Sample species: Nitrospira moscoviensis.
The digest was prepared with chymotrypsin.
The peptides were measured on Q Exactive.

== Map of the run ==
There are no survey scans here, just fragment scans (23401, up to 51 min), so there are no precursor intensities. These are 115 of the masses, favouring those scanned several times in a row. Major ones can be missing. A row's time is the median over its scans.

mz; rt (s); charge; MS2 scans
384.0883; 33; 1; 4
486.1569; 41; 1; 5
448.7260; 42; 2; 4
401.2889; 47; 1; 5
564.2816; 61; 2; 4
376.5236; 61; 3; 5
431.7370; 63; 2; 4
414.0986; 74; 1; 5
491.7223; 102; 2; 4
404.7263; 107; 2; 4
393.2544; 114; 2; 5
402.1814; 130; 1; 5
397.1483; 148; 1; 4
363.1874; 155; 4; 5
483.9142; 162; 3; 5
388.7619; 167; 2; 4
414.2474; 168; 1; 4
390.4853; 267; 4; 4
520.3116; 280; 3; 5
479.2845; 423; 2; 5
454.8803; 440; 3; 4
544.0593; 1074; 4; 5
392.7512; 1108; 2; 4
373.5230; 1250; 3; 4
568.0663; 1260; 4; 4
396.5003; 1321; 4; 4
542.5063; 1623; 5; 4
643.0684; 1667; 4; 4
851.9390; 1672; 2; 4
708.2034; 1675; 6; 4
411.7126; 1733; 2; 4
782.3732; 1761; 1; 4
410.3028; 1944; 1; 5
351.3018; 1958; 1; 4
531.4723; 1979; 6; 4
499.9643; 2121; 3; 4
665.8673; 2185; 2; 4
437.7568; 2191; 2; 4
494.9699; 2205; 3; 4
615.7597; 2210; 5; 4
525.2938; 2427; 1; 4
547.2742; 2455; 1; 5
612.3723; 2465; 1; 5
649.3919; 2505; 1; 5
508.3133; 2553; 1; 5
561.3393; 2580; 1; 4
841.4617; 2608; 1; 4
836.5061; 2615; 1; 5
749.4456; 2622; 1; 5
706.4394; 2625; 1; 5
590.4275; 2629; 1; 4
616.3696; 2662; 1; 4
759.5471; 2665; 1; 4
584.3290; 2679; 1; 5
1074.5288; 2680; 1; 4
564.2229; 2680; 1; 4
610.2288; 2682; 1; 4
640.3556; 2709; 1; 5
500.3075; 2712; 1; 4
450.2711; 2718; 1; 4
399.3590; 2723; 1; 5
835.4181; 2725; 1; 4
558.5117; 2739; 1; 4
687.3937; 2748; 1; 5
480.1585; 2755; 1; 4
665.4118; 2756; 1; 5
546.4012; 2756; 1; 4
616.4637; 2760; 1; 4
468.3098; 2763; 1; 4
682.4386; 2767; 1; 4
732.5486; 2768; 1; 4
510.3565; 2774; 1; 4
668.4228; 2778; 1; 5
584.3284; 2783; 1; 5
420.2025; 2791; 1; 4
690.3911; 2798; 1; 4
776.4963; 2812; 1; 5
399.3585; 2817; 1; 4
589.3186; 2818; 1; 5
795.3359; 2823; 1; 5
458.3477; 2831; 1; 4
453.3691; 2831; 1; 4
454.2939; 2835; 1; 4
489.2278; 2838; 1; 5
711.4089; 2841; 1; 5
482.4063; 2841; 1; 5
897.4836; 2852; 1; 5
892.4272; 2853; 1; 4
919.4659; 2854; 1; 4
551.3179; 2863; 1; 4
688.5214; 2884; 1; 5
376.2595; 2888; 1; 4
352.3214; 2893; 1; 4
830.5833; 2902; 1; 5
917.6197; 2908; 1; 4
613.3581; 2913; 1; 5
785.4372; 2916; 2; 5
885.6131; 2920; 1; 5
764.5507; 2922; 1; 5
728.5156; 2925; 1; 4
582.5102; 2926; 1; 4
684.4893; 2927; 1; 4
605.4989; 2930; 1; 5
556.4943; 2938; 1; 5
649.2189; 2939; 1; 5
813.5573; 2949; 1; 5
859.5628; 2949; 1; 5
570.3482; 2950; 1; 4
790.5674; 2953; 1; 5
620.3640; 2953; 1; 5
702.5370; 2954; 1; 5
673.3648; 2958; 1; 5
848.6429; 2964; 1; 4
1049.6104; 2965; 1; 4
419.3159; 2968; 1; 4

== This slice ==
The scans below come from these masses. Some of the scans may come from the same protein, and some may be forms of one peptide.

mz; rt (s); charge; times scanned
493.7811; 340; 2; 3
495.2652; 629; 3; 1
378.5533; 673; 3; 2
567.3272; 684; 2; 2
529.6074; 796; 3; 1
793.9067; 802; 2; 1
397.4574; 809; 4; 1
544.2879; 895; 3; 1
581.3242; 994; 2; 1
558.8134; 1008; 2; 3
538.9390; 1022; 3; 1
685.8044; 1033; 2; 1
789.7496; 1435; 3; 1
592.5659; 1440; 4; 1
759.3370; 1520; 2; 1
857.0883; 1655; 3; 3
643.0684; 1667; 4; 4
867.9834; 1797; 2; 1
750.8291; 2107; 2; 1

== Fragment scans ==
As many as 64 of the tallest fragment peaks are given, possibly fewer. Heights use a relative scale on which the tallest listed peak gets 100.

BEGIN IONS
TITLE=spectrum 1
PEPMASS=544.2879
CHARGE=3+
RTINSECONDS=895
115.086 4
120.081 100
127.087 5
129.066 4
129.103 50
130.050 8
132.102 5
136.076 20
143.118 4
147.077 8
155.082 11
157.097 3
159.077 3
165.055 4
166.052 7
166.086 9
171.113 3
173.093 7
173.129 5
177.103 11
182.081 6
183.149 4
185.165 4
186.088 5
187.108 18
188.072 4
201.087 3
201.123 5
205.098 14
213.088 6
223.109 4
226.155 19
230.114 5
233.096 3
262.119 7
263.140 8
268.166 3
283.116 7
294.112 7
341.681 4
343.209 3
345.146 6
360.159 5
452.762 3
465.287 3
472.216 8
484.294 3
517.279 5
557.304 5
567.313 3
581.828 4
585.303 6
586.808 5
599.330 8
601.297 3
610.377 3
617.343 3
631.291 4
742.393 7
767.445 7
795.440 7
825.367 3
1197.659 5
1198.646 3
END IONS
What each peak is: 166.086 y1 +F, 223.109 y2 +G, 1197.659 y11, 599.330 y11^2, 742.393 y15^2, 205.098 b2 +FG, 262.119 b3 +G, 177.103 a2, 186.088 GGA internal, 230.114 GAT internal, 120.081 imm F
Ranked matches:
#1 FGGATPNKRLASHAGF [0.90]

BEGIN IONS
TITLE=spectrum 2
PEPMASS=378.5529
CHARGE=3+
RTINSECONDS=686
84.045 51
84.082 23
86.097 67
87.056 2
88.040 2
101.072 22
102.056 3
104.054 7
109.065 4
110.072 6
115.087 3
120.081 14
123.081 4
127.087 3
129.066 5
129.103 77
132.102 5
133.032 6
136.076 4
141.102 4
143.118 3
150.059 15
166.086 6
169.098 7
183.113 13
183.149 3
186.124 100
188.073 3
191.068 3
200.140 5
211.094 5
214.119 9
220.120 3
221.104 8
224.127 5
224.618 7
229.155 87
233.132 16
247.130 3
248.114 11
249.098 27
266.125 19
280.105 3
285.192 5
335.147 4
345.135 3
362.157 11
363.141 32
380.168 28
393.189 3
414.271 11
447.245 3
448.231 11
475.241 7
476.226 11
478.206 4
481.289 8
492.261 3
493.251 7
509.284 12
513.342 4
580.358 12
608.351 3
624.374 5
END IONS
What each peak is: 132.102 y1 +L, 229.155 y2 +P, 414.271 y4 +GK, 513.342 y5 +V, 266.125 b2 +QH, 380.168 b3 +N, 493.251 b4 +I, 247.130 b4^2, 624.374 y6-17, 248.114 b2-18, 249.098 b2-17, 362.157 b3-18, 363.141 b3-17, 475.241 b4-18, 476.226 b4-17, 101.072 a1, 186.124 GK internal, 285.192 VGK internal, 84.045 imm Q-17, 84.082 imm K-17, 86.097 imm L/I, 87.056 imm N, 110.072 imm H
Ranked matches:
#1 QHNIQVGKPL [0.99]

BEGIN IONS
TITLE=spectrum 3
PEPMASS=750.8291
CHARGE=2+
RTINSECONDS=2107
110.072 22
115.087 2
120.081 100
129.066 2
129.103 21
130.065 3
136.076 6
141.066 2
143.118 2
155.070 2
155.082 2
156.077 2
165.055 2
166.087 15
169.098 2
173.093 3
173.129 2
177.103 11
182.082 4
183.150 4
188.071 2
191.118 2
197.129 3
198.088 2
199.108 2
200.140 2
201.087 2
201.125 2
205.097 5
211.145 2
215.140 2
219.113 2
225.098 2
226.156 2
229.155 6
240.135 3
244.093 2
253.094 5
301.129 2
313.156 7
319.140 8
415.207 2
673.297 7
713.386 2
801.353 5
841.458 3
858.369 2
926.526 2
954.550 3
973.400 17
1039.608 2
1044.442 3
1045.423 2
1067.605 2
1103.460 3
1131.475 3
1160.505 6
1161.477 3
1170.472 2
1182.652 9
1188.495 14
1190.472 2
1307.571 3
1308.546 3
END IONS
What each peak is: 166.087 y1 +F, 313.156 y2 +F, 415.207 b3 +[Gln->pyro-Glu]-QFR, 673.297 b5 +EE, 801.353 b6 +Q, 858.369 b7 +G, 973.400 b8 +D, 1044.442 b9 +A, 1131.475 b10 +S, 1188.495 b11 +G, 1170.472 b11-18, 1160.505 a11, 177.103 GF-28 internal, 205.097 GF internal, 244.093 GDA internal, 120.081 imm F
Ranked matches:
#1 [Gln->pyro-Glu]-QFREEQGDASGFF [0.99]

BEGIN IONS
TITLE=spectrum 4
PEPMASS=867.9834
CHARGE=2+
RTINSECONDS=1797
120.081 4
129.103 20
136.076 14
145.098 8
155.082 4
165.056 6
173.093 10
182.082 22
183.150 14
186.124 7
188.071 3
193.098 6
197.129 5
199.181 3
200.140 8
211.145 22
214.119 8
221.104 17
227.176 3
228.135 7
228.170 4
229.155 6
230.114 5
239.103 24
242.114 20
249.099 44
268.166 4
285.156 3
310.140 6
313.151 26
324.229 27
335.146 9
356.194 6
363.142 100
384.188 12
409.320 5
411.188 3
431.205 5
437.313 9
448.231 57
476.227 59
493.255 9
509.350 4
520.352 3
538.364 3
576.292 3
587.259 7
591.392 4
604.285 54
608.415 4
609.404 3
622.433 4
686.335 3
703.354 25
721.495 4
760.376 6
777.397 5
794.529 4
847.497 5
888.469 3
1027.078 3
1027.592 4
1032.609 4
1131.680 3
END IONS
What each peak is: 182.082 y1 +Y, 239.103 y2 +G, 310.140 y3 +A, 411.188 y4 +T, 847.497 y8, 1032.609 y10 +GK, 1131.680 y11 +V, 249.099 b2 +[Gln->pyro-Glu]-QH, 363.142 b3 +N, 476.227 b4 +I, 604.285 b5 +Q, 703.354 b6 +V, 760.376 b7 +G, 888.469 b8 +K, 587.259 b5-17, 221.104 a2, 335.146 a3, 448.231 a4, 576.292 a5, 145.098 TA-28 internal, 155.082 TA-18 internal, 173.093 TA internal, 183.150 PL-28 internal, 186.124 GK internal, 199.181 LL-28 internal, 200.140 NI-28 internal, 211.145 PL internal, 227.176 LL internal, 228.135 NI internal, 230.114 TAG internal, 285.156 QVG internal, 324.229 PLL internal, 356.194 NIQ internal, 437.313 PLLL internal, 493.255 HNIQ internal, 538.364 PLLLT internal, 136.076 imm Y
Ranked matches:
#1 [Gln->pyro-Glu]-QHNIQVGKPLLLTAGY [0.99]

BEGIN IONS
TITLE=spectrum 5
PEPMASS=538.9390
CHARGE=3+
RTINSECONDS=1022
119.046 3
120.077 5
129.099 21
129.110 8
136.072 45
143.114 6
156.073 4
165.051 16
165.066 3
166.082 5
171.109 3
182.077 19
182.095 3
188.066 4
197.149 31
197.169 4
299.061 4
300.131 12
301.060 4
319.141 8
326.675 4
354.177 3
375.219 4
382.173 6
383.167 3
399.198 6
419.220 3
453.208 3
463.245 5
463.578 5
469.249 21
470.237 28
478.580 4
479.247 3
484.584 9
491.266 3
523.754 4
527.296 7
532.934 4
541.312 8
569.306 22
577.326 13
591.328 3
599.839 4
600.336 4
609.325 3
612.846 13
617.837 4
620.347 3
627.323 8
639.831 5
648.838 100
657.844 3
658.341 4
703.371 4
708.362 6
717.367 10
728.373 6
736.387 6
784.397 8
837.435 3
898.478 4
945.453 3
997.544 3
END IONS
What each peak is: 319.141 y2 +HY, 945.453 y8, 523.754 y9^2 +T, 658.341 y12^2 +VAV, 736.387 y13^2 +R, 491.266 y13^3, 300.131 b2 +[Formyl]-DR, 399.198 b3 +V, 470.237 b4 +A, 569.306 b5 +V, 784.397 b8 +TGG, 527.296 b10^2 +IR, 591.328 b11^2 +Q, 648.838 b12^2 +D, 717.367 b13^2 +H, 382.173 b3-17, 453.208 b4-17, 326.675 b6-18^2, 639.831 b12-18^2, 708.362 b13-18^2, 541.312 a5, 532.934 precursor-18^3
Ranked matches:
#1 [Formyl]-DRVAVTGGIRQDHY [0.85]

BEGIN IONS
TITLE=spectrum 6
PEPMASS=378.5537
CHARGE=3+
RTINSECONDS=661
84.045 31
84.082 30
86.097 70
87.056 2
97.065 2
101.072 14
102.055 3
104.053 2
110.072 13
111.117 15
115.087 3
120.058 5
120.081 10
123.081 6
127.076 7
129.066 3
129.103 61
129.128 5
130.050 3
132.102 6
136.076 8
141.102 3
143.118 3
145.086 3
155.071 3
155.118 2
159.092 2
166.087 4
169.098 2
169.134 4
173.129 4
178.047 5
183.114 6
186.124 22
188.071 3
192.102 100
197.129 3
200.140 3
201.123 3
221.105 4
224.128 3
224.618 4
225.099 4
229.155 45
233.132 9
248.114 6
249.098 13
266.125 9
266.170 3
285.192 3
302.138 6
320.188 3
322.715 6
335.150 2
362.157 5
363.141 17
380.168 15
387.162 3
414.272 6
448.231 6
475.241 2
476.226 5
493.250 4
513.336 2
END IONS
Same precursor as scan 2 and at about the same time. Recurring here: that scan's b2, b3, b4, y1, y2, y4 and y5.
What each peak is: 132.102 y1 +L, 229.155 y2 +P, 414.272 y4 +GK, 513.336 y5 +V, 266.125 b2 +QH, 380.168 b3 +N, 493.250 b4 +I, 248.114 b2-18, 249.098 b2-17, 362.157 b3-18, 363.141 b3-17, 475.241 b4-18, 476.226 b4-17, 101.072 a1, 285.192 VGK internal, 84.045 imm Q-17, 84.082 imm K-17, 86.097 imm L/I, 87.056 imm N, 110.072 imm H
Ranked matches:
#1 QHNIQVGKPL [0.99]

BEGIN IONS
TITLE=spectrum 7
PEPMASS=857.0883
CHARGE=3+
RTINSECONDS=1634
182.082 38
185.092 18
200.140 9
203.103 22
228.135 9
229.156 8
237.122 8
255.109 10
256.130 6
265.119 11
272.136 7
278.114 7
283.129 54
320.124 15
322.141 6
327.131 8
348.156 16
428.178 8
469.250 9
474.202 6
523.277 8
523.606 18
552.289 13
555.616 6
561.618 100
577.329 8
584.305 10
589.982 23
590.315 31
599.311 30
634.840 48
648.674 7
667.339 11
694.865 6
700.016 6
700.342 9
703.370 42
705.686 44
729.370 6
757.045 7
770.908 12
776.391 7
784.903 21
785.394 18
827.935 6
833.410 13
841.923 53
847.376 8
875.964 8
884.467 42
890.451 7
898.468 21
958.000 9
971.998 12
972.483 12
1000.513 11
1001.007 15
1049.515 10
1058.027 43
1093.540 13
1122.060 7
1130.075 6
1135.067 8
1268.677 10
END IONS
What each peak is: 182.082 y1 +Y, 283.129 y2 +T, 272.136 b2 +DR, 577.329 b11^2, 1268.677 b12 +D, 634.840 b12^2, 703.370 b13^2 +H, 784.903 b14^2 +Y, 841.923 b15^2 +N, 898.468 b16^2 +I, 971.998 b17^2 +F, 1000.513 b18^2 +G, 1058.027 b19^2 +D, 1093.540 b20^2 +A, 265.119 y2-18, 255.109 b2-17, 694.865 b13-17^2, 776.391 b14-17^2, 833.410 b15-17^2, 1049.515 b19-17^2, 1135.067 b21-18^2, 185.092 TT-18 internal, 200.140 NI-28 internal, 203.103 TT internal, 228.135 NI internal, 278.114 YN internal, 320.124 FGD internal, 1001.007 b18^2 M+1
Ranked matches:
#1 DRVAVTGGIRQDHYNIFGDATTY [0.99]

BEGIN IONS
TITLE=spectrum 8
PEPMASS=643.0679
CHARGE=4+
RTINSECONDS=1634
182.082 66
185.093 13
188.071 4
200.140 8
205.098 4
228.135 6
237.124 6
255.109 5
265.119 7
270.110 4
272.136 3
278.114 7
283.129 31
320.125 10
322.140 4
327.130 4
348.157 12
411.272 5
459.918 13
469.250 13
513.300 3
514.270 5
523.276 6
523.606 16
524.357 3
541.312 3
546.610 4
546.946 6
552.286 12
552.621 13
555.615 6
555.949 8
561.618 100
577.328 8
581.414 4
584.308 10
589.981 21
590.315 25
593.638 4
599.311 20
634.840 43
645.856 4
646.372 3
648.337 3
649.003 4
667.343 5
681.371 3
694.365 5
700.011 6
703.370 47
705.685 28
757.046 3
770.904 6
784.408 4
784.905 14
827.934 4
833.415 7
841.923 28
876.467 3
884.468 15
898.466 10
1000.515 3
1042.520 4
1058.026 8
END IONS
The same neutral mass as scan 7, at another charge and at about the same time. Recurring here: that scan's b13^2, b14^2, b15^2, b16^2, b18^2, b19^2, y1 and y2.
What each peak is: 182.082 y1 +Y, 283.129 y2 +T, 272.136 b2 +DR, 541.312 b5 +VAV, 513.300 b10^2, 577.328 b11^2 +Q, 634.840 b12^2 +D, 703.370 b13^2 +H, 469.250 b13^3, 784.905 b14^2 +Y, 523.606 b14^3, 841.923 b15^2 +N, 561.618 b15^3, 898.466 b16^2 +I, 599.311 b16^3, 648.337 b17^3 +F, 1000.515 b18^2 +G, 667.343 b18^3, 1058.026 b19^2 +D, 705.685 b19^3, 265.119 y2-18, 255.109 b2-17, 681.371 b7-18, 694.365 b13-18^2, 833.415 b15-17^2, 200.140 NI-28 internal, 205.098 FG internal, 228.135 NI internal, 278.114 YN internal, 320.125 FGD internal
Ranked matches:
#1 DRVAVTGGIRQDHYNIFGDATTY [0.99]

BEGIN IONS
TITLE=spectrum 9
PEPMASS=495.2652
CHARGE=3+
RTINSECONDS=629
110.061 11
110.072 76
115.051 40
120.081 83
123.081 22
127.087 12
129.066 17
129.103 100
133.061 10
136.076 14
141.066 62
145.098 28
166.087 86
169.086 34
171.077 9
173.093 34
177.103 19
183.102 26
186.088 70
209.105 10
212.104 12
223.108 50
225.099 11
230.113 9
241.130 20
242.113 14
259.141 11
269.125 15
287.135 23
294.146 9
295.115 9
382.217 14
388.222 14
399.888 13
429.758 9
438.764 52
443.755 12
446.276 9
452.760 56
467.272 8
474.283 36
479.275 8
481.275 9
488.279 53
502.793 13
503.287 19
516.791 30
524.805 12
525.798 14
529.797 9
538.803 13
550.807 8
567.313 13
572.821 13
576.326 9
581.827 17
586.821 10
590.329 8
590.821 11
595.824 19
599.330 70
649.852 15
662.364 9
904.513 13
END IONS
Compared with scan 1, the neutral mass is about 147.07 Da lighter. The peaks in common include scan 1's y1, y2 and y11^2. Shifted by that mass: that scan's b3 to 115.051 (b2 here).
What each peak is: 166.087 y1 +F, 223.108 y2 +G, 294.146 y3 +A, 550.807 y10^2, 599.330 y11^2 +P, 649.852 y12^2 +T, 115.051 b2 +GG, 186.088 b3 +A, 287.135 b4 +T, 595.824 b12^2, 590.329 y11-18^2, 590.821 y11-17^2, 269.125 b4-18, 586.821 b12-18^2, 259.141 a4, 212.104 GAT-18 internal, 230.113 GAT internal, 110.072 imm H, 120.081 imm F
Ranked matches:
#1 GGATPNKRLASHAGF [0.99]

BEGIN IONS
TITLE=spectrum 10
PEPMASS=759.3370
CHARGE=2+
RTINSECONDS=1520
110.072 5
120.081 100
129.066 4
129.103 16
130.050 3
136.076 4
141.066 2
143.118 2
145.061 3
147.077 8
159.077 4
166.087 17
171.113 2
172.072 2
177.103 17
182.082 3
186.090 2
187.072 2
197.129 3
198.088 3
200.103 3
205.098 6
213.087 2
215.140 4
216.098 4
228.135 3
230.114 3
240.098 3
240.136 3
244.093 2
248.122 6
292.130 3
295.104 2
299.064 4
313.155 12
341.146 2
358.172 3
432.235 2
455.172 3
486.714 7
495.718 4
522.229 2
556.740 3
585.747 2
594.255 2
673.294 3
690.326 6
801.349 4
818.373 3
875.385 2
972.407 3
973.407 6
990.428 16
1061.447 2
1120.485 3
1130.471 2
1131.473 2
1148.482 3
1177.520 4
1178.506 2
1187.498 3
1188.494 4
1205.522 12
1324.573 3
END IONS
Relative to scan 3, this peptide measures about 17.02 Da heavier. Recurring here: that scan's y1 and y2. Shifted by that mass: that scan's b5 to 690.326, b6 to 818.373, b7 to 875.385, b8 to 990.428, b9 to 1061.447.
What each peak is: 166.087 y1 +F, 313.155 y2 +F, 432.235 b3 +QFR, 690.326 b5 +EE, 818.373 b6 +Q, 875.385 b7 +G, 990.428 b8 +D, 495.718 b8^2, 1061.447 b9 +A, 1148.482 b10 +S, 1205.522 b11 +G, 673.294 b5-17, 801.349 b6-17, 972.407 b8-18, 973.407 b8-17, 486.714 b8-18^2, 522.229 b9-18^2, 1130.471 b10-18, 1131.473 b10-17, 1187.498 b11-18, 1188.494 b11-17, 594.255 b11-18^2, 1177.520 a11, 141.066 AS-18 internal, 145.061 SG internal, 159.077 AS internal, 177.103 GF-28 internal, 187.072 DA internal, 198.088 ASG-18 internal, 205.098 GF internal, 216.098 ASG internal, 244.093 GDA internal, 292.130 SGF internal, 120.081 imm F
Ranked matches:
#1 QFREEQGDASGFF [0.99]

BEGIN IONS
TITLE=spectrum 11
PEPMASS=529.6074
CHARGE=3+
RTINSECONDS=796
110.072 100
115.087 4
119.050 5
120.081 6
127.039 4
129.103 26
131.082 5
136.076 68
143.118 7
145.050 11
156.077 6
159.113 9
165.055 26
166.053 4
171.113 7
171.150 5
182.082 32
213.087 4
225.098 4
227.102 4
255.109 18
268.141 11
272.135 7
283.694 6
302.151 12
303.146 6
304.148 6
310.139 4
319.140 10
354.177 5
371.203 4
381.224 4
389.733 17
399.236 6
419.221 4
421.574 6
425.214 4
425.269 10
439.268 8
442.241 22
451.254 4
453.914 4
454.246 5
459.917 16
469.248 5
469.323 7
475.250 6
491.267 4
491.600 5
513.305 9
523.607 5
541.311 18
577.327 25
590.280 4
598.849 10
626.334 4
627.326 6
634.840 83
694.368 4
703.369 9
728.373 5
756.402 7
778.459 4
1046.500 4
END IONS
Against scan 5, the neutral mass is about 27.99 Da lighter. The peaks in common include scan 5's y2 and y13^3. Shifted by that mass: that scan's b2 to 272.135, b3 to 371.203, b4 to 442.241, b5 to 541.311, b8 to 756.402.
What each peak is: 182.082 y1 +Y, 319.140 y2 +H, 1046.500 y9, 491.267 y13^3, 272.135 b2 +DR, 371.203 b3 +V, 442.241 b4 +A, 541.311 b5 +V, 756.402 b8 +TGG, 577.327 b11^2 +IRQ, 634.840 b12^2 +D, 703.369 b13^2 +H, 255.109 b2-17, 354.177 b3-17, 425.214 b4-17, 694.368 b13-18^2, 523.607 precursor-18^3, 143.118 VA-28 internal, 171.113 VA internal, 110.072 imm H, 136.076 imm Y, 491.600 y13^3 M+1
Ranked matches:
#1 DRVAVTGGIRQDHY [0.99]

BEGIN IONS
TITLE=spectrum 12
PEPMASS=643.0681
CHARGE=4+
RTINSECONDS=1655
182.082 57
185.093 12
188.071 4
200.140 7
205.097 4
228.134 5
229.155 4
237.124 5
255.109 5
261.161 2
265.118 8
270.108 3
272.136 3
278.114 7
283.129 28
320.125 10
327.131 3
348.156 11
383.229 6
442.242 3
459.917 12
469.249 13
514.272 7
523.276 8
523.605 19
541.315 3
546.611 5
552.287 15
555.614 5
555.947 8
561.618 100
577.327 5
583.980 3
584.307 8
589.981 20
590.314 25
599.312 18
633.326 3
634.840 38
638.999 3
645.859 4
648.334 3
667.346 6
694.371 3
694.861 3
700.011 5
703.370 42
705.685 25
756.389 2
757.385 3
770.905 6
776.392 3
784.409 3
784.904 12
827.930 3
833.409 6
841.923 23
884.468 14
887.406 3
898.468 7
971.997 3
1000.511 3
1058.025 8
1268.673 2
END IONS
The same neutral mass as scan 7, in a different charge state and at about the same time. Shared peaks include scan 7's b14^2, b15^2, b16^2, b17^2, b18^2, b19^2, y1 and y2.
What each peak is: 182.082 y1 +Y, 283.129 y2 +T, 272.136 b2 +DR, 442.242 b4 +VA, 541.315 b5 +V, 577.327 b11^2, 1268.673 b12 +D, 634.840 b12^2, 703.370 b13^2 +H, 469.249 b13^3, 784.904 b14^2 +Y, 523.605 b14^3, 841.923 b15^2 +N, 561.618 b15^3, 898.468 b16^2 +I, 599.312 b16^3, 971.997 b17^2 +F, 648.334 b17^3, 1000.511 b18^2 +G, 667.346 b18^3, 1058.025 b19^2 +D, 705.685 b19^3, 265.118 y2-18, 255.109 b2-17, 694.371 b13-18^2, 694.861 b13-17^2, 776.392 b14-17^2, 833.409 b15-17^2, 200.140 NI-28 internal, 205.097 FG internal, 228.134 NI internal, 261.161 IF internal, 278.114 YN internal, 320.125 FGD internal
Ranked matches:
#1 DRVAVTGGIRQDHYNIFGDATTY [0.99]

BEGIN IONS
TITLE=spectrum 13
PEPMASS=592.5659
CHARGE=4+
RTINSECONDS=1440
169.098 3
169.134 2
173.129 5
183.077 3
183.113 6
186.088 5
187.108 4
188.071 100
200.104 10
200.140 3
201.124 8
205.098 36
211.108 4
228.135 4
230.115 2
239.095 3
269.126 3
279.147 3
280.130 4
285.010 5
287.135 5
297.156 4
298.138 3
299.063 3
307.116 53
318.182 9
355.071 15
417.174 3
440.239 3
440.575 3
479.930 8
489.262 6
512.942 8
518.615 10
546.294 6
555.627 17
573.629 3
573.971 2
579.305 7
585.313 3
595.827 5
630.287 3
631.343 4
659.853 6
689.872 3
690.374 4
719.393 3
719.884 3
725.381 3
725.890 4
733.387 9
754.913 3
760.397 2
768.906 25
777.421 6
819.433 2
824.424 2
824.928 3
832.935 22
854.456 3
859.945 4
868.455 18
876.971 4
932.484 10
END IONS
Relative to scan 9, this peptide measures about 883.46 Da heavier. Shared peaks include that scan's b3, b4 and b12^2.
What each peak is: 205.098 y1 +W, 318.182 y2 +L, 546.294 y20^4, 186.088 b3 +GGA, 287.135 b4 +T, 595.827 b12^2, 631.343 b13^2 +A, 659.853 b14^2 +G, 440.239 b14^3, 733.387 b15^2 +F, 489.262 b15^3, 768.906 b16^2 +A, 512.942 b16^3, 832.935 b17^2 +Q, 555.627 b17^3, 868.455 b18^2 +A, 579.305 b18^3, 932.484 b19^2 +Q, 269.126 b4-18, 760.397 b16-17^2, 824.424 b17-17^2, 859.945 b18-17^2, 230.115 GAT internal, 440.575 b14^3 M+1, 824.928 b17-17^2 M+1
Ranked matches:
#1 GGATPNKRLASHAGFAQAQVSLW [0.99]

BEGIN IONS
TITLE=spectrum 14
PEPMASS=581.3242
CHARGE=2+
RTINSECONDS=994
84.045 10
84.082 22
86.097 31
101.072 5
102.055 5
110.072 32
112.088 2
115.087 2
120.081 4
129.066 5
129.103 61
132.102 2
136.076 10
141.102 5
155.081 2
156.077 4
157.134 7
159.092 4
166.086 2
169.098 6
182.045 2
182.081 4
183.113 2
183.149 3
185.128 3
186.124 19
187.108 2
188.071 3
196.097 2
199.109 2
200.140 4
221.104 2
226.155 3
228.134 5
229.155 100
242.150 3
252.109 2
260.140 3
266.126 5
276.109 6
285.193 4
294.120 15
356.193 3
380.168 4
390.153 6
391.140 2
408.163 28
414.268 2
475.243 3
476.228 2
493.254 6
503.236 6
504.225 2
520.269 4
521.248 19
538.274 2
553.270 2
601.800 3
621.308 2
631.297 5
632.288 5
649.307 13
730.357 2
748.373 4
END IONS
Against scan 6, the neutral mass is about 27.99 Da heavier. The peaks in common include that scan's y1, y2 and y4. Moved by the same mass: scan 6's b2 to 294.120, b3 to 408.163, b4 to 521.248.
What each peak is: 132.102 y1 +L, 229.155 y2 +P, 414.268 y4 +GK, 294.120 b2 +[Formyl]-QH, 408.163 b3 +N, 521.248 b4 +I, 649.307 b5 +Q, 748.373 b6 +V, 276.109 b2-18, 390.153 b3-18, 391.140 b3-17, 503.236 b4-18, 504.225 b4-17, 631.297 b5-18, 730.357 b6-18, 129.066 a1, 266.126 a2, 380.168 a3, 493.254 a4, 621.308 a5, 186.124 GK internal, 200.140 NI-28 internal, 226.155 KP internal, 228.134 NI internal, 242.150 IQ internal, 252.109 HN internal, 285.193 VGK internal, 356.193 NIQ internal, 84.045 imm Q-17, 84.082 imm K-17, 86.097 imm L/I, 101.072 imm Q, 110.072 imm H
Ranked matches:
#1 [Formyl]-QHNIQVGKPL [0.90]

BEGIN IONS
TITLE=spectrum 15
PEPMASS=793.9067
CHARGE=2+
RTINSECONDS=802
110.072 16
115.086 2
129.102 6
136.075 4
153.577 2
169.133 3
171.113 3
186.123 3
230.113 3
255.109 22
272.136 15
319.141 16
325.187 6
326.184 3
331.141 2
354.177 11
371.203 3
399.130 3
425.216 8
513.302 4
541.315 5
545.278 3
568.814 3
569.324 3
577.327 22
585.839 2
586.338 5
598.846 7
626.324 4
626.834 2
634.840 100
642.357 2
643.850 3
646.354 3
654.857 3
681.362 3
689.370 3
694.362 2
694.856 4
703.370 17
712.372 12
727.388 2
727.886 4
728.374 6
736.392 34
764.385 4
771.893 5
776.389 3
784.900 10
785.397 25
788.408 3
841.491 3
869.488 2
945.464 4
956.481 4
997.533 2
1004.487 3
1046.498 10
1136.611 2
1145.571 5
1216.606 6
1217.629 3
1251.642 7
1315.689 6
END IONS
Same neutral mass as scan 11, at another charge and at about the same time. Recurring here: scan 11's b2, b3, b5, b11^2, b12^2, b13^2, y2 and y9.
What each peak is: 319.141 y2 +HY, 945.464 y8, 1046.498 y9 +T, 1145.571 y10 +V, 1216.606 y11 +A, 1315.689 y12 +V, 736.392 y13^2 +R, 272.136 b2 +DR, 371.203 b3 +V, 541.315 b5 +AV, 642.357 b6 +T, 869.488 b9 +GGI, 513.302 b10^2 +R, 577.327 b11^2 +Q, 634.840 b12^2 +D, 703.370 b13^2 +H, 727.388 y13-18^2, 727.886 y13-17^2, 255.109 b2-17, 354.177 b3-17, 425.216 b4-17, 681.362 b7-18, 1136.611 b11-17, 568.814 b11-17^2, 1251.642 b12-17, 626.324 b12-17^2, 694.362 b13-18^2, 694.856 b13-17^2, 841.491 a9, 784.900 precursor-18^2, 785.397 precursor-17^2, 171.113 VA internal, 110.072 imm H, 136.075 imm Y
Ranked matches:
#1 DRVAVTGGIRQDHY [0.99]

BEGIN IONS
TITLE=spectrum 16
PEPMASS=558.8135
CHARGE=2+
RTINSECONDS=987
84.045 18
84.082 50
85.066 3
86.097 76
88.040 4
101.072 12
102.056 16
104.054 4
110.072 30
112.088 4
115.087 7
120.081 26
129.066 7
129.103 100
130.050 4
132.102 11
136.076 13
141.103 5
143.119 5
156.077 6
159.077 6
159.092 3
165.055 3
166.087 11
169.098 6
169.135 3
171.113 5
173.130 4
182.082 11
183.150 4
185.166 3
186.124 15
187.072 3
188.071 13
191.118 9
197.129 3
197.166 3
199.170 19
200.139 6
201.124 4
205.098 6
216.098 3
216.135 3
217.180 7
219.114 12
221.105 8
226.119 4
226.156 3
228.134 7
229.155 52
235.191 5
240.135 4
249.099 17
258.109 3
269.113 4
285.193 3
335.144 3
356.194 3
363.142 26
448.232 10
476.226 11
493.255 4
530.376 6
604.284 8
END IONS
Compared with scan 2, this peptide measures about 17.02 Da lighter. The peaks in common include that scan's y1 and y2. Moved by the same mass: scan 2's b2 to 249.099, b3 to 363.142, b4 to 476.226.
What each peak is: 132.102 y1 +L, 229.155 y2 +P, 249.099 b2 +[Gln->pyro-Glu]-QH, 363.142 b3 +N, 476.226 b4 +I, 604.284 b5 +Q, 84.045 a1, 221.105 a2, 335.144 a3, 448.232 a4, 285.193 VGK internal, 356.194 NIQ internal, 493.255 HNIQ internal, 84.082 imm K-17, 86.097 imm L/I, 101.072 imm Q, 110.072 imm H
Ranked matches:
#1 [Gln->pyro-Glu]-QHNIQVGKPL [0.95]

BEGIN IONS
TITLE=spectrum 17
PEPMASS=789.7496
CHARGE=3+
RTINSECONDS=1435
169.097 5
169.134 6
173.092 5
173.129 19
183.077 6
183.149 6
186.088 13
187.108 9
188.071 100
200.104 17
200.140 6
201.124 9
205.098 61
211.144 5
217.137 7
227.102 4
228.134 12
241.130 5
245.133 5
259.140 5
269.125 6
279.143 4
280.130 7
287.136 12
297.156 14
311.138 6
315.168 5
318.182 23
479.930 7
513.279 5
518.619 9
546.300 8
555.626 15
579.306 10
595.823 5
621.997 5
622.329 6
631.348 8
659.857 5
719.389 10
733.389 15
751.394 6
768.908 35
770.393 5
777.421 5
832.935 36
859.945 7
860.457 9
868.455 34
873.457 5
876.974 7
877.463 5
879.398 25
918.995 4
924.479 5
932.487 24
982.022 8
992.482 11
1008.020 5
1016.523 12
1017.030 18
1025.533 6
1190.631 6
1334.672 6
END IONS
The same neutral mass as scan 13, in a different charge state and at about the same time. Recurring here: scan 13's b14^2, b15^2, b16^2, b17^2, b18^2, b19^2, y1 and y2.
What each peak is: 205.098 y1 +W, 318.182 y2 +L, 186.088 b3 +GGA, 287.136 b4 +T, 1190.631 b12, 595.823 b12^2, 631.348 b13^2 +A, 659.857 b14^2 +G, 733.389 b15^2 +F, 768.908 b16^2 +A, 832.935 b17^2 +Q, 868.455 b18^2 +A, 932.487 b19^2 +Q, 982.022 b20^2 +V, 1025.533 b21^2 +S, 269.125 b4-18, 859.945 b18-17^2, 1016.523 b21-18^2, 1017.030 b21-17^2, 259.140 a4, 169.097 VS-18 internal, 173.092 AT internal, 173.129 SL-28 internal, 187.108 VS internal, 200.104 AQ internal, 200.140 QV-28 internal, 201.124 SL internal, 228.134 QV internal, 297.156 QVS-18 internal, 315.168 QVS internal
Ranked matches:
#1 GGATPNKRLASHAGFAQAQVSLW [0.99]

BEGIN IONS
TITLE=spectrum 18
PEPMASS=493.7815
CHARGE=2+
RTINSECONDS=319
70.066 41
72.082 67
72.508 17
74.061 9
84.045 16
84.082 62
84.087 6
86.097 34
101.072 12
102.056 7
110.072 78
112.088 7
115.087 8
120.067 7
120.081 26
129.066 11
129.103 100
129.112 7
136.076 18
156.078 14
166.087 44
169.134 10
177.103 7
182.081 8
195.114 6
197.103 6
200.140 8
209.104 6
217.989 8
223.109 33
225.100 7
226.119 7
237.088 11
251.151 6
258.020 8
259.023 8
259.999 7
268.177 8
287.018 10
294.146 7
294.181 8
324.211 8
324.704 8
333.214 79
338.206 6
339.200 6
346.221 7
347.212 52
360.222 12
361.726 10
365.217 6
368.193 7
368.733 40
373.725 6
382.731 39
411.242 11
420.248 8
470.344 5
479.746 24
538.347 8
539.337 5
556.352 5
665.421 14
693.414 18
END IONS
Against scan 9, the neutral mass is about 497.23 Da lighter. Shared peaks include scan 9's y1, y2 and y3. Shifted by that mass, divided by the ion's charge: that scan's b12^2 to 347.212 (b6^2 here).
What each peak is: 166.087 y1 +F, 223.109 y2 +G, 294.146 y3 +A, 556.352 b5, 693.414 b6 +H, 347.212 b6^2, 382.731 b7^2 +A, 411.242 b8^2 +G, 268.177 b2-17, 538.347 b5-18, 539.337 b5-17, 338.206 b6-18^2, 373.725 b7-18^2, 665.421 a6, 84.082 imm K-17, 86.097 imm L/I, 110.072 imm H, 112.088 imm R-17, 120.081 imm F
Ranked matches:
#1 KRLASHAGF [0.99]

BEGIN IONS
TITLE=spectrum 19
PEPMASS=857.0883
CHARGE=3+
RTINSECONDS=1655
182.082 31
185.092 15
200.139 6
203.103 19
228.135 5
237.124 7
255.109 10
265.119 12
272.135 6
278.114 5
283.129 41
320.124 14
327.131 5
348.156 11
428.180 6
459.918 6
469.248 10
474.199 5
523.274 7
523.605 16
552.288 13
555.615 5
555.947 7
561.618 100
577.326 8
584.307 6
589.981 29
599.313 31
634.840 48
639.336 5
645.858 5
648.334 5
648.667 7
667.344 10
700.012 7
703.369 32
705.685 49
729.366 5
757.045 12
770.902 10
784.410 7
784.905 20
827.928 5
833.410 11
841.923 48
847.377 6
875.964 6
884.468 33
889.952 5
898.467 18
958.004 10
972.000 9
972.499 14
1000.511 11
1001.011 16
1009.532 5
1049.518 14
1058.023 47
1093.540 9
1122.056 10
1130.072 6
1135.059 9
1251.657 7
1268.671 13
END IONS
Same precursor as scan 7 and at about the same time. The peaks in common include that scan's b15^2, b16^2, b17^2, b18^2, b19^2, b20^2, y1 and y2.
What each peak is: 182.082 y1 +Y, 283.129 y2 +T, 272.135 b2 +DR, 577.326 b11^2, 1268.671 b12 +D, 634.840 b12^2, 703.369 b13^2 +H, 784.905 b14^2 +Y, 841.923 b15^2 +N, 898.467 b16^2 +I, 972.000 b17^2 +F, 1000.511 b18^2 +G, 1058.023 b19^2 +D, 1093.540 b20^2 +A, 265.119 y2-18, 255.109 b2-17, 1251.657 b12-17, 833.410 b15-17^2, 889.952 b16-17^2, 1049.518 b19-17^2, 1135.059 b21-18^2, 185.092 TT-18 internal, 200.139 NI-28 internal, 203.103 TT internal, 228.135 NI internal, 278.114 YN internal, 320.124 FGD internal, 972.499 b17^2 M+1, 1001.011 b18^2 M+1
Ranked matches:
#1 DRVAVTGGIRQDHYNIFGDATTY [0.99]

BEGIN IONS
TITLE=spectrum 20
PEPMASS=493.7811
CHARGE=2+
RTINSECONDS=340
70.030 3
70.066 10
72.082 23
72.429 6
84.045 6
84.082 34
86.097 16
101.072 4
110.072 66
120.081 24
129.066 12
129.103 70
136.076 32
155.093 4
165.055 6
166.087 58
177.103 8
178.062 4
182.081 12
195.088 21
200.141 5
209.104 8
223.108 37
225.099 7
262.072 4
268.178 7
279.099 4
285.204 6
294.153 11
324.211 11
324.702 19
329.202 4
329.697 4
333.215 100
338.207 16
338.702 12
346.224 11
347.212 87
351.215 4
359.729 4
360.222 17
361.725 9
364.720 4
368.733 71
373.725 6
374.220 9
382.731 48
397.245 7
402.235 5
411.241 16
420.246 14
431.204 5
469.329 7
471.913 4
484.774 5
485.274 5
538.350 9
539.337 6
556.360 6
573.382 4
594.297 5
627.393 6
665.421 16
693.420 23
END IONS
The same precursor as scan 18 and at about the same time. The peaks in common include scan 18's b5, b6, b6^2, b7^2, b8^2, y1 and y2.
What each peak is: 166.087 y1 +F, 223.108 y2 +G, 431.204 y4 +HA, 285.204 b2 +KR, 469.329 b4 +LA, 556.360 b5 +S, 693.420 b6 +H, 347.212 b6^2, 382.731 b7^2 +A, 411.241 b8^2 +G, 268.178 b2-17, 538.350 b5-18, 539.337 b5-17, 338.207 b6-18^2, 338.702 b6-17^2, 373.725 b7-18^2, 374.220 b7-17^2, 402.235 b8-18^2, 665.421 a6, 484.774 precursor-18^2, 485.274 precursor-17^2, 101.072 AG-28 internal, 129.066 AG internal, 209.104 HA internal, 225.099 SH internal, 84.082 imm K-17, 86.097 imm L/I, 110.072 imm H, 120.081 imm F
Ranked matches:
#1 KRLASHAGF [0.99]

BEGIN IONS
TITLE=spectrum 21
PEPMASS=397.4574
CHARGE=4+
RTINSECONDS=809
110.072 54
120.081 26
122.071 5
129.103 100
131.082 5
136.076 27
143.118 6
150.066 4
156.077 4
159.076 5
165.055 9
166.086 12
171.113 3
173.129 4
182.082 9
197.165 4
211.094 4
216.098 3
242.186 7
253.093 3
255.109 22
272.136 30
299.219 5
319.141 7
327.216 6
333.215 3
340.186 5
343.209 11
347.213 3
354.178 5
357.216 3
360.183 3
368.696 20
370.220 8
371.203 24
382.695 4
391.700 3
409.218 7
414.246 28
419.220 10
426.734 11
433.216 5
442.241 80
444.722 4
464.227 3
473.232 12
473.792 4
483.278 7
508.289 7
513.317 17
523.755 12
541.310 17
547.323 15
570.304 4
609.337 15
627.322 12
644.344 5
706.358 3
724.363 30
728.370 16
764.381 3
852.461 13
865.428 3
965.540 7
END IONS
The same neutral mass as scan 11, in a different charge state and at about the same time. Recurring here: that scan's b2, b3, b4, b5, y1 and y2.
What each peak is: 182.082 y1 +Y, 319.141 y2 +H, 444.722 y7^2, 473.232 y8^2 +G, 523.755 y9^2 +T, 272.136 b2 +DR, 371.203 b3 +V, 442.241 b4 +A, 541.310 b5 +V, 464.227 y8-18^2, 255.109 b2-17, 354.178 b3-17, 852.461 b9-17, 426.734 b9-17^2, 343.209 a3, 414.246 a4, 513.317 a5, 131.082 TG-28 internal, 143.118 VA-28 internal, 159.076 TG internal, 171.113 VA internal, 216.098 TGG internal, 253.093 DH internal, 327.216 RVA internal, 110.072 imm H, 136.076 imm Y
Ranked matches:
#1 DRVAVTGGIRQDHY [0.99]
Likely interfering peptide: VKLKDTVRSF, charge 3, m/z 398.24; its peaks: 166.086 y1, 409.218 y3, 508.289 y4, 609.337 y5, 724.363 y6, 965.540 y8

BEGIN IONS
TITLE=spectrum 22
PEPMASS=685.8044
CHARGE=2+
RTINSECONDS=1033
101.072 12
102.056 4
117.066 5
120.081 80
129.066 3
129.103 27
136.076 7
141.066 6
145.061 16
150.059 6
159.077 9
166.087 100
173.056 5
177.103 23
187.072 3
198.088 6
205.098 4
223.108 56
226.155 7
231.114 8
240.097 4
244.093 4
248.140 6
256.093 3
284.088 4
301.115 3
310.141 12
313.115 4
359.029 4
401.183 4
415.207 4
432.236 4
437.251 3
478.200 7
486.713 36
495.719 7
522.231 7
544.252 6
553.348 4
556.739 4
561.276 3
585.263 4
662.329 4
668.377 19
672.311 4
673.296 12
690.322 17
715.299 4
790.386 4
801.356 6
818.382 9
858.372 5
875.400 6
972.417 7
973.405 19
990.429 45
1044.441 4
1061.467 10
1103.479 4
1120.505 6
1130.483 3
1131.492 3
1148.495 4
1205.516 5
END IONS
Compared with scan 10, the neutral mass is about 147.07 Da lighter. Recurring here: that scan's b6, b7, b8, b8^2, b9, b10, b11 and y1.
What each peak is: 166.087 y1 +F, 223.108 y2 +G, 310.141 y3 +S, 432.236 b3 +QFR, 561.276 b4 +E, 690.322 b5 +E, 818.382 b6 +Q, 875.400 b7 +G, 990.429 b8 +D, 495.719 b8^2, 1061.467 b9 +A, 1148.495 b10 +S, 1205.516 b11 +G, 205.098 y2-18, 415.207 b3-17, 544.252 b4-17, 672.311 b5-18, 673.296 b5-17, 801.356 b6-17, 401.183 b6-17^2, 858.372 b7-17, 972.417 b8-18, 973.405 b8-17, 486.713 b8-18^2, 1044.441 b9-17, 522.231 b9-18^2, 1130.483 b10-18, 101.072 a1, 248.140 a2, 662.329 a5, 790.386 a6, 1120.505 a10, 117.066 SG-28 internal, 141.066 AS-18 internal, 145.061 SG internal, 159.077 AS internal, 173.056 GD internal, 187.072 DA internal, 244.093 GDA internal, 301.115 QGD internal, 102.056 imm E, 120.081 imm F, 1131.492 b10-18 M+1
Ranked matches:
#1 QFREEQGDASGF [0.99]

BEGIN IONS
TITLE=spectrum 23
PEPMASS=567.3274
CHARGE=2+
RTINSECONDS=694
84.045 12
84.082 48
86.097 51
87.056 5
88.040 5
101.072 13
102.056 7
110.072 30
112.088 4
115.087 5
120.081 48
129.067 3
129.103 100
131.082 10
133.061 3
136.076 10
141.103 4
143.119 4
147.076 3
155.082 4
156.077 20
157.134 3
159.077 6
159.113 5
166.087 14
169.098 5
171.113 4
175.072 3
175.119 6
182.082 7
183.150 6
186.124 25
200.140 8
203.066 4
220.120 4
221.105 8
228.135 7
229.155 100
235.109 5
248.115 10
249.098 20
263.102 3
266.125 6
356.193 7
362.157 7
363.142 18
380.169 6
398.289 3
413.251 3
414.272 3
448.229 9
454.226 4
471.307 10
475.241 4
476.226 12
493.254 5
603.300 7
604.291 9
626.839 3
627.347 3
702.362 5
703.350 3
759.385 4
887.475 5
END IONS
Same neutral mass as scan 6, at another charge. Recurring here: that scan's b2, b3, b4, y2 and y4.
What each peak is: 229.155 y2 +PL, 414.272 y4 +GK, 266.125 b2 +QH, 380.169 b3 +N, 493.254 b4 +I, 248.115 b2-18, 249.098 b2-17, 362.157 b3-18, 363.142 b3-17, 475.241 b4-18, 476.226 b4-17, 603.300 b5-18, 604.291 b5-17, 702.362 b6-18, 703.350 b6-17, 759.385 b7-18, 887.475 b8-18, 101.072 a1, 186.124 GK internal, 200.140 NI-28 internal, 228.135 NI internal, 356.193 NIQ internal, 413.251 QVGK internal, 84.045 imm Q-17, 84.082 imm K-17, 86.097 imm L/I, 87.056 imm N, 110.072 imm H
Ranked matches:
#1 QHNIQVGKPL [0.99]

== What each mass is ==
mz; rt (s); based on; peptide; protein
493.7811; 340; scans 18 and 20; KRLASHAGF; Putative Vitamin B12 transporter BtuB (A0A0K2GBC1)
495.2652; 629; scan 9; GGATPNKRLASHAGF; Putative Vitamin B12 transporter BtuB (A0A0K2GBC1)
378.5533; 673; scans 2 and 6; QHNIQVGKPL; Putative Vitamin B12 transporter BtuB (A0A0K2GBC1)
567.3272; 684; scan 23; QHNIQVGKPL; Putative Vitamin B12 transporter BtuB (A0A0K2GBC1)
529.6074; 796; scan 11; DRVAVTGGIRQDHY; Putative Vitamin B12 transporter BtuB (A0A0K2GBC1)
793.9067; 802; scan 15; DRVAVTGGIRQDHY; Putative Vitamin B12 transporter BtuB (A0A0K2GBC1)
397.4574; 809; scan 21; DRVAVTGGIRQDHY; Putative Vitamin B12 transporter BtuB (A0A0K2GBC1)
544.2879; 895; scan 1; FGGATPNKRLASHAGF; Putative Vitamin B12 transporter BtuB (A0A0K2GBC1)
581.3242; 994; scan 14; [Formyl]-QHNIQVGKPL; Putative Vitamin B12 transporter BtuB (A0A0K2GBC1)
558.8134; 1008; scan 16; [Gln->pyro-Glu]-QHNIQVGKPL; Putative Vitamin B12 transporter BtuB (A0A0K2GBC1)
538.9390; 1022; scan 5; [Formyl]-DRVAVTGGIRQDHY; Putative Vitamin B12 transporter BtuB (A0A0K2GBC1)
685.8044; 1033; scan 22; QFREEQGDASGF; Putative Vitamin B12 transporter BtuB (A0A0K2GBC1)
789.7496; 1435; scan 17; GGATPNKRLASHAGFAQAQVSLW; Putative Vitamin B12 transporter BtuB (A0A0K2GBC1)
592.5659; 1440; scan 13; GGATPNKRLASHAGFAQAQVSLW; Putative Vitamin B12 transporter BtuB (A0A0K2GBC1)
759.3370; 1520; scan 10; QFREEQGDASGFF; Putative Vitamin B12 transporter BtuB (A0A0K2GBC1)
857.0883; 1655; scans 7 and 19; DRVAVTGGIRQDHYNIFGDATTY; Putative Vitamin B12 transporter BtuB (A0A0K2GBC1)
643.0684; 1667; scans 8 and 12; DRVAVTGGIRQDHYNIFGDATTY; Putative Vitamin B12 transporter BtuB (A0A0K2GBC1)
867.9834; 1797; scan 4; [Gln->pyro-Glu]-QHNIQVGKPLLLTAGY; Putative Vitamin B12 transporter BtuB (A0A0K2GBC1)
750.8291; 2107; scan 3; [Gln->pyro-Glu]-QFREEQGDASGFF; Putative Vitamin B12 transporter BtuB (A0A0K2GBC1)

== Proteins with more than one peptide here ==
- Scans 1, 2, 3, 4, 5, 6, 7, 8, 9, 10, 11, 12, 13, 14, 15, 16, 17, 18, 19, 20, 21, 22 and 23: 10 peptides of Putative Vitamin B12 transporter BtuB (NITMOv2_1830, A0A0K2GBC1). These scans cover residues 359-433 of its 674 residues.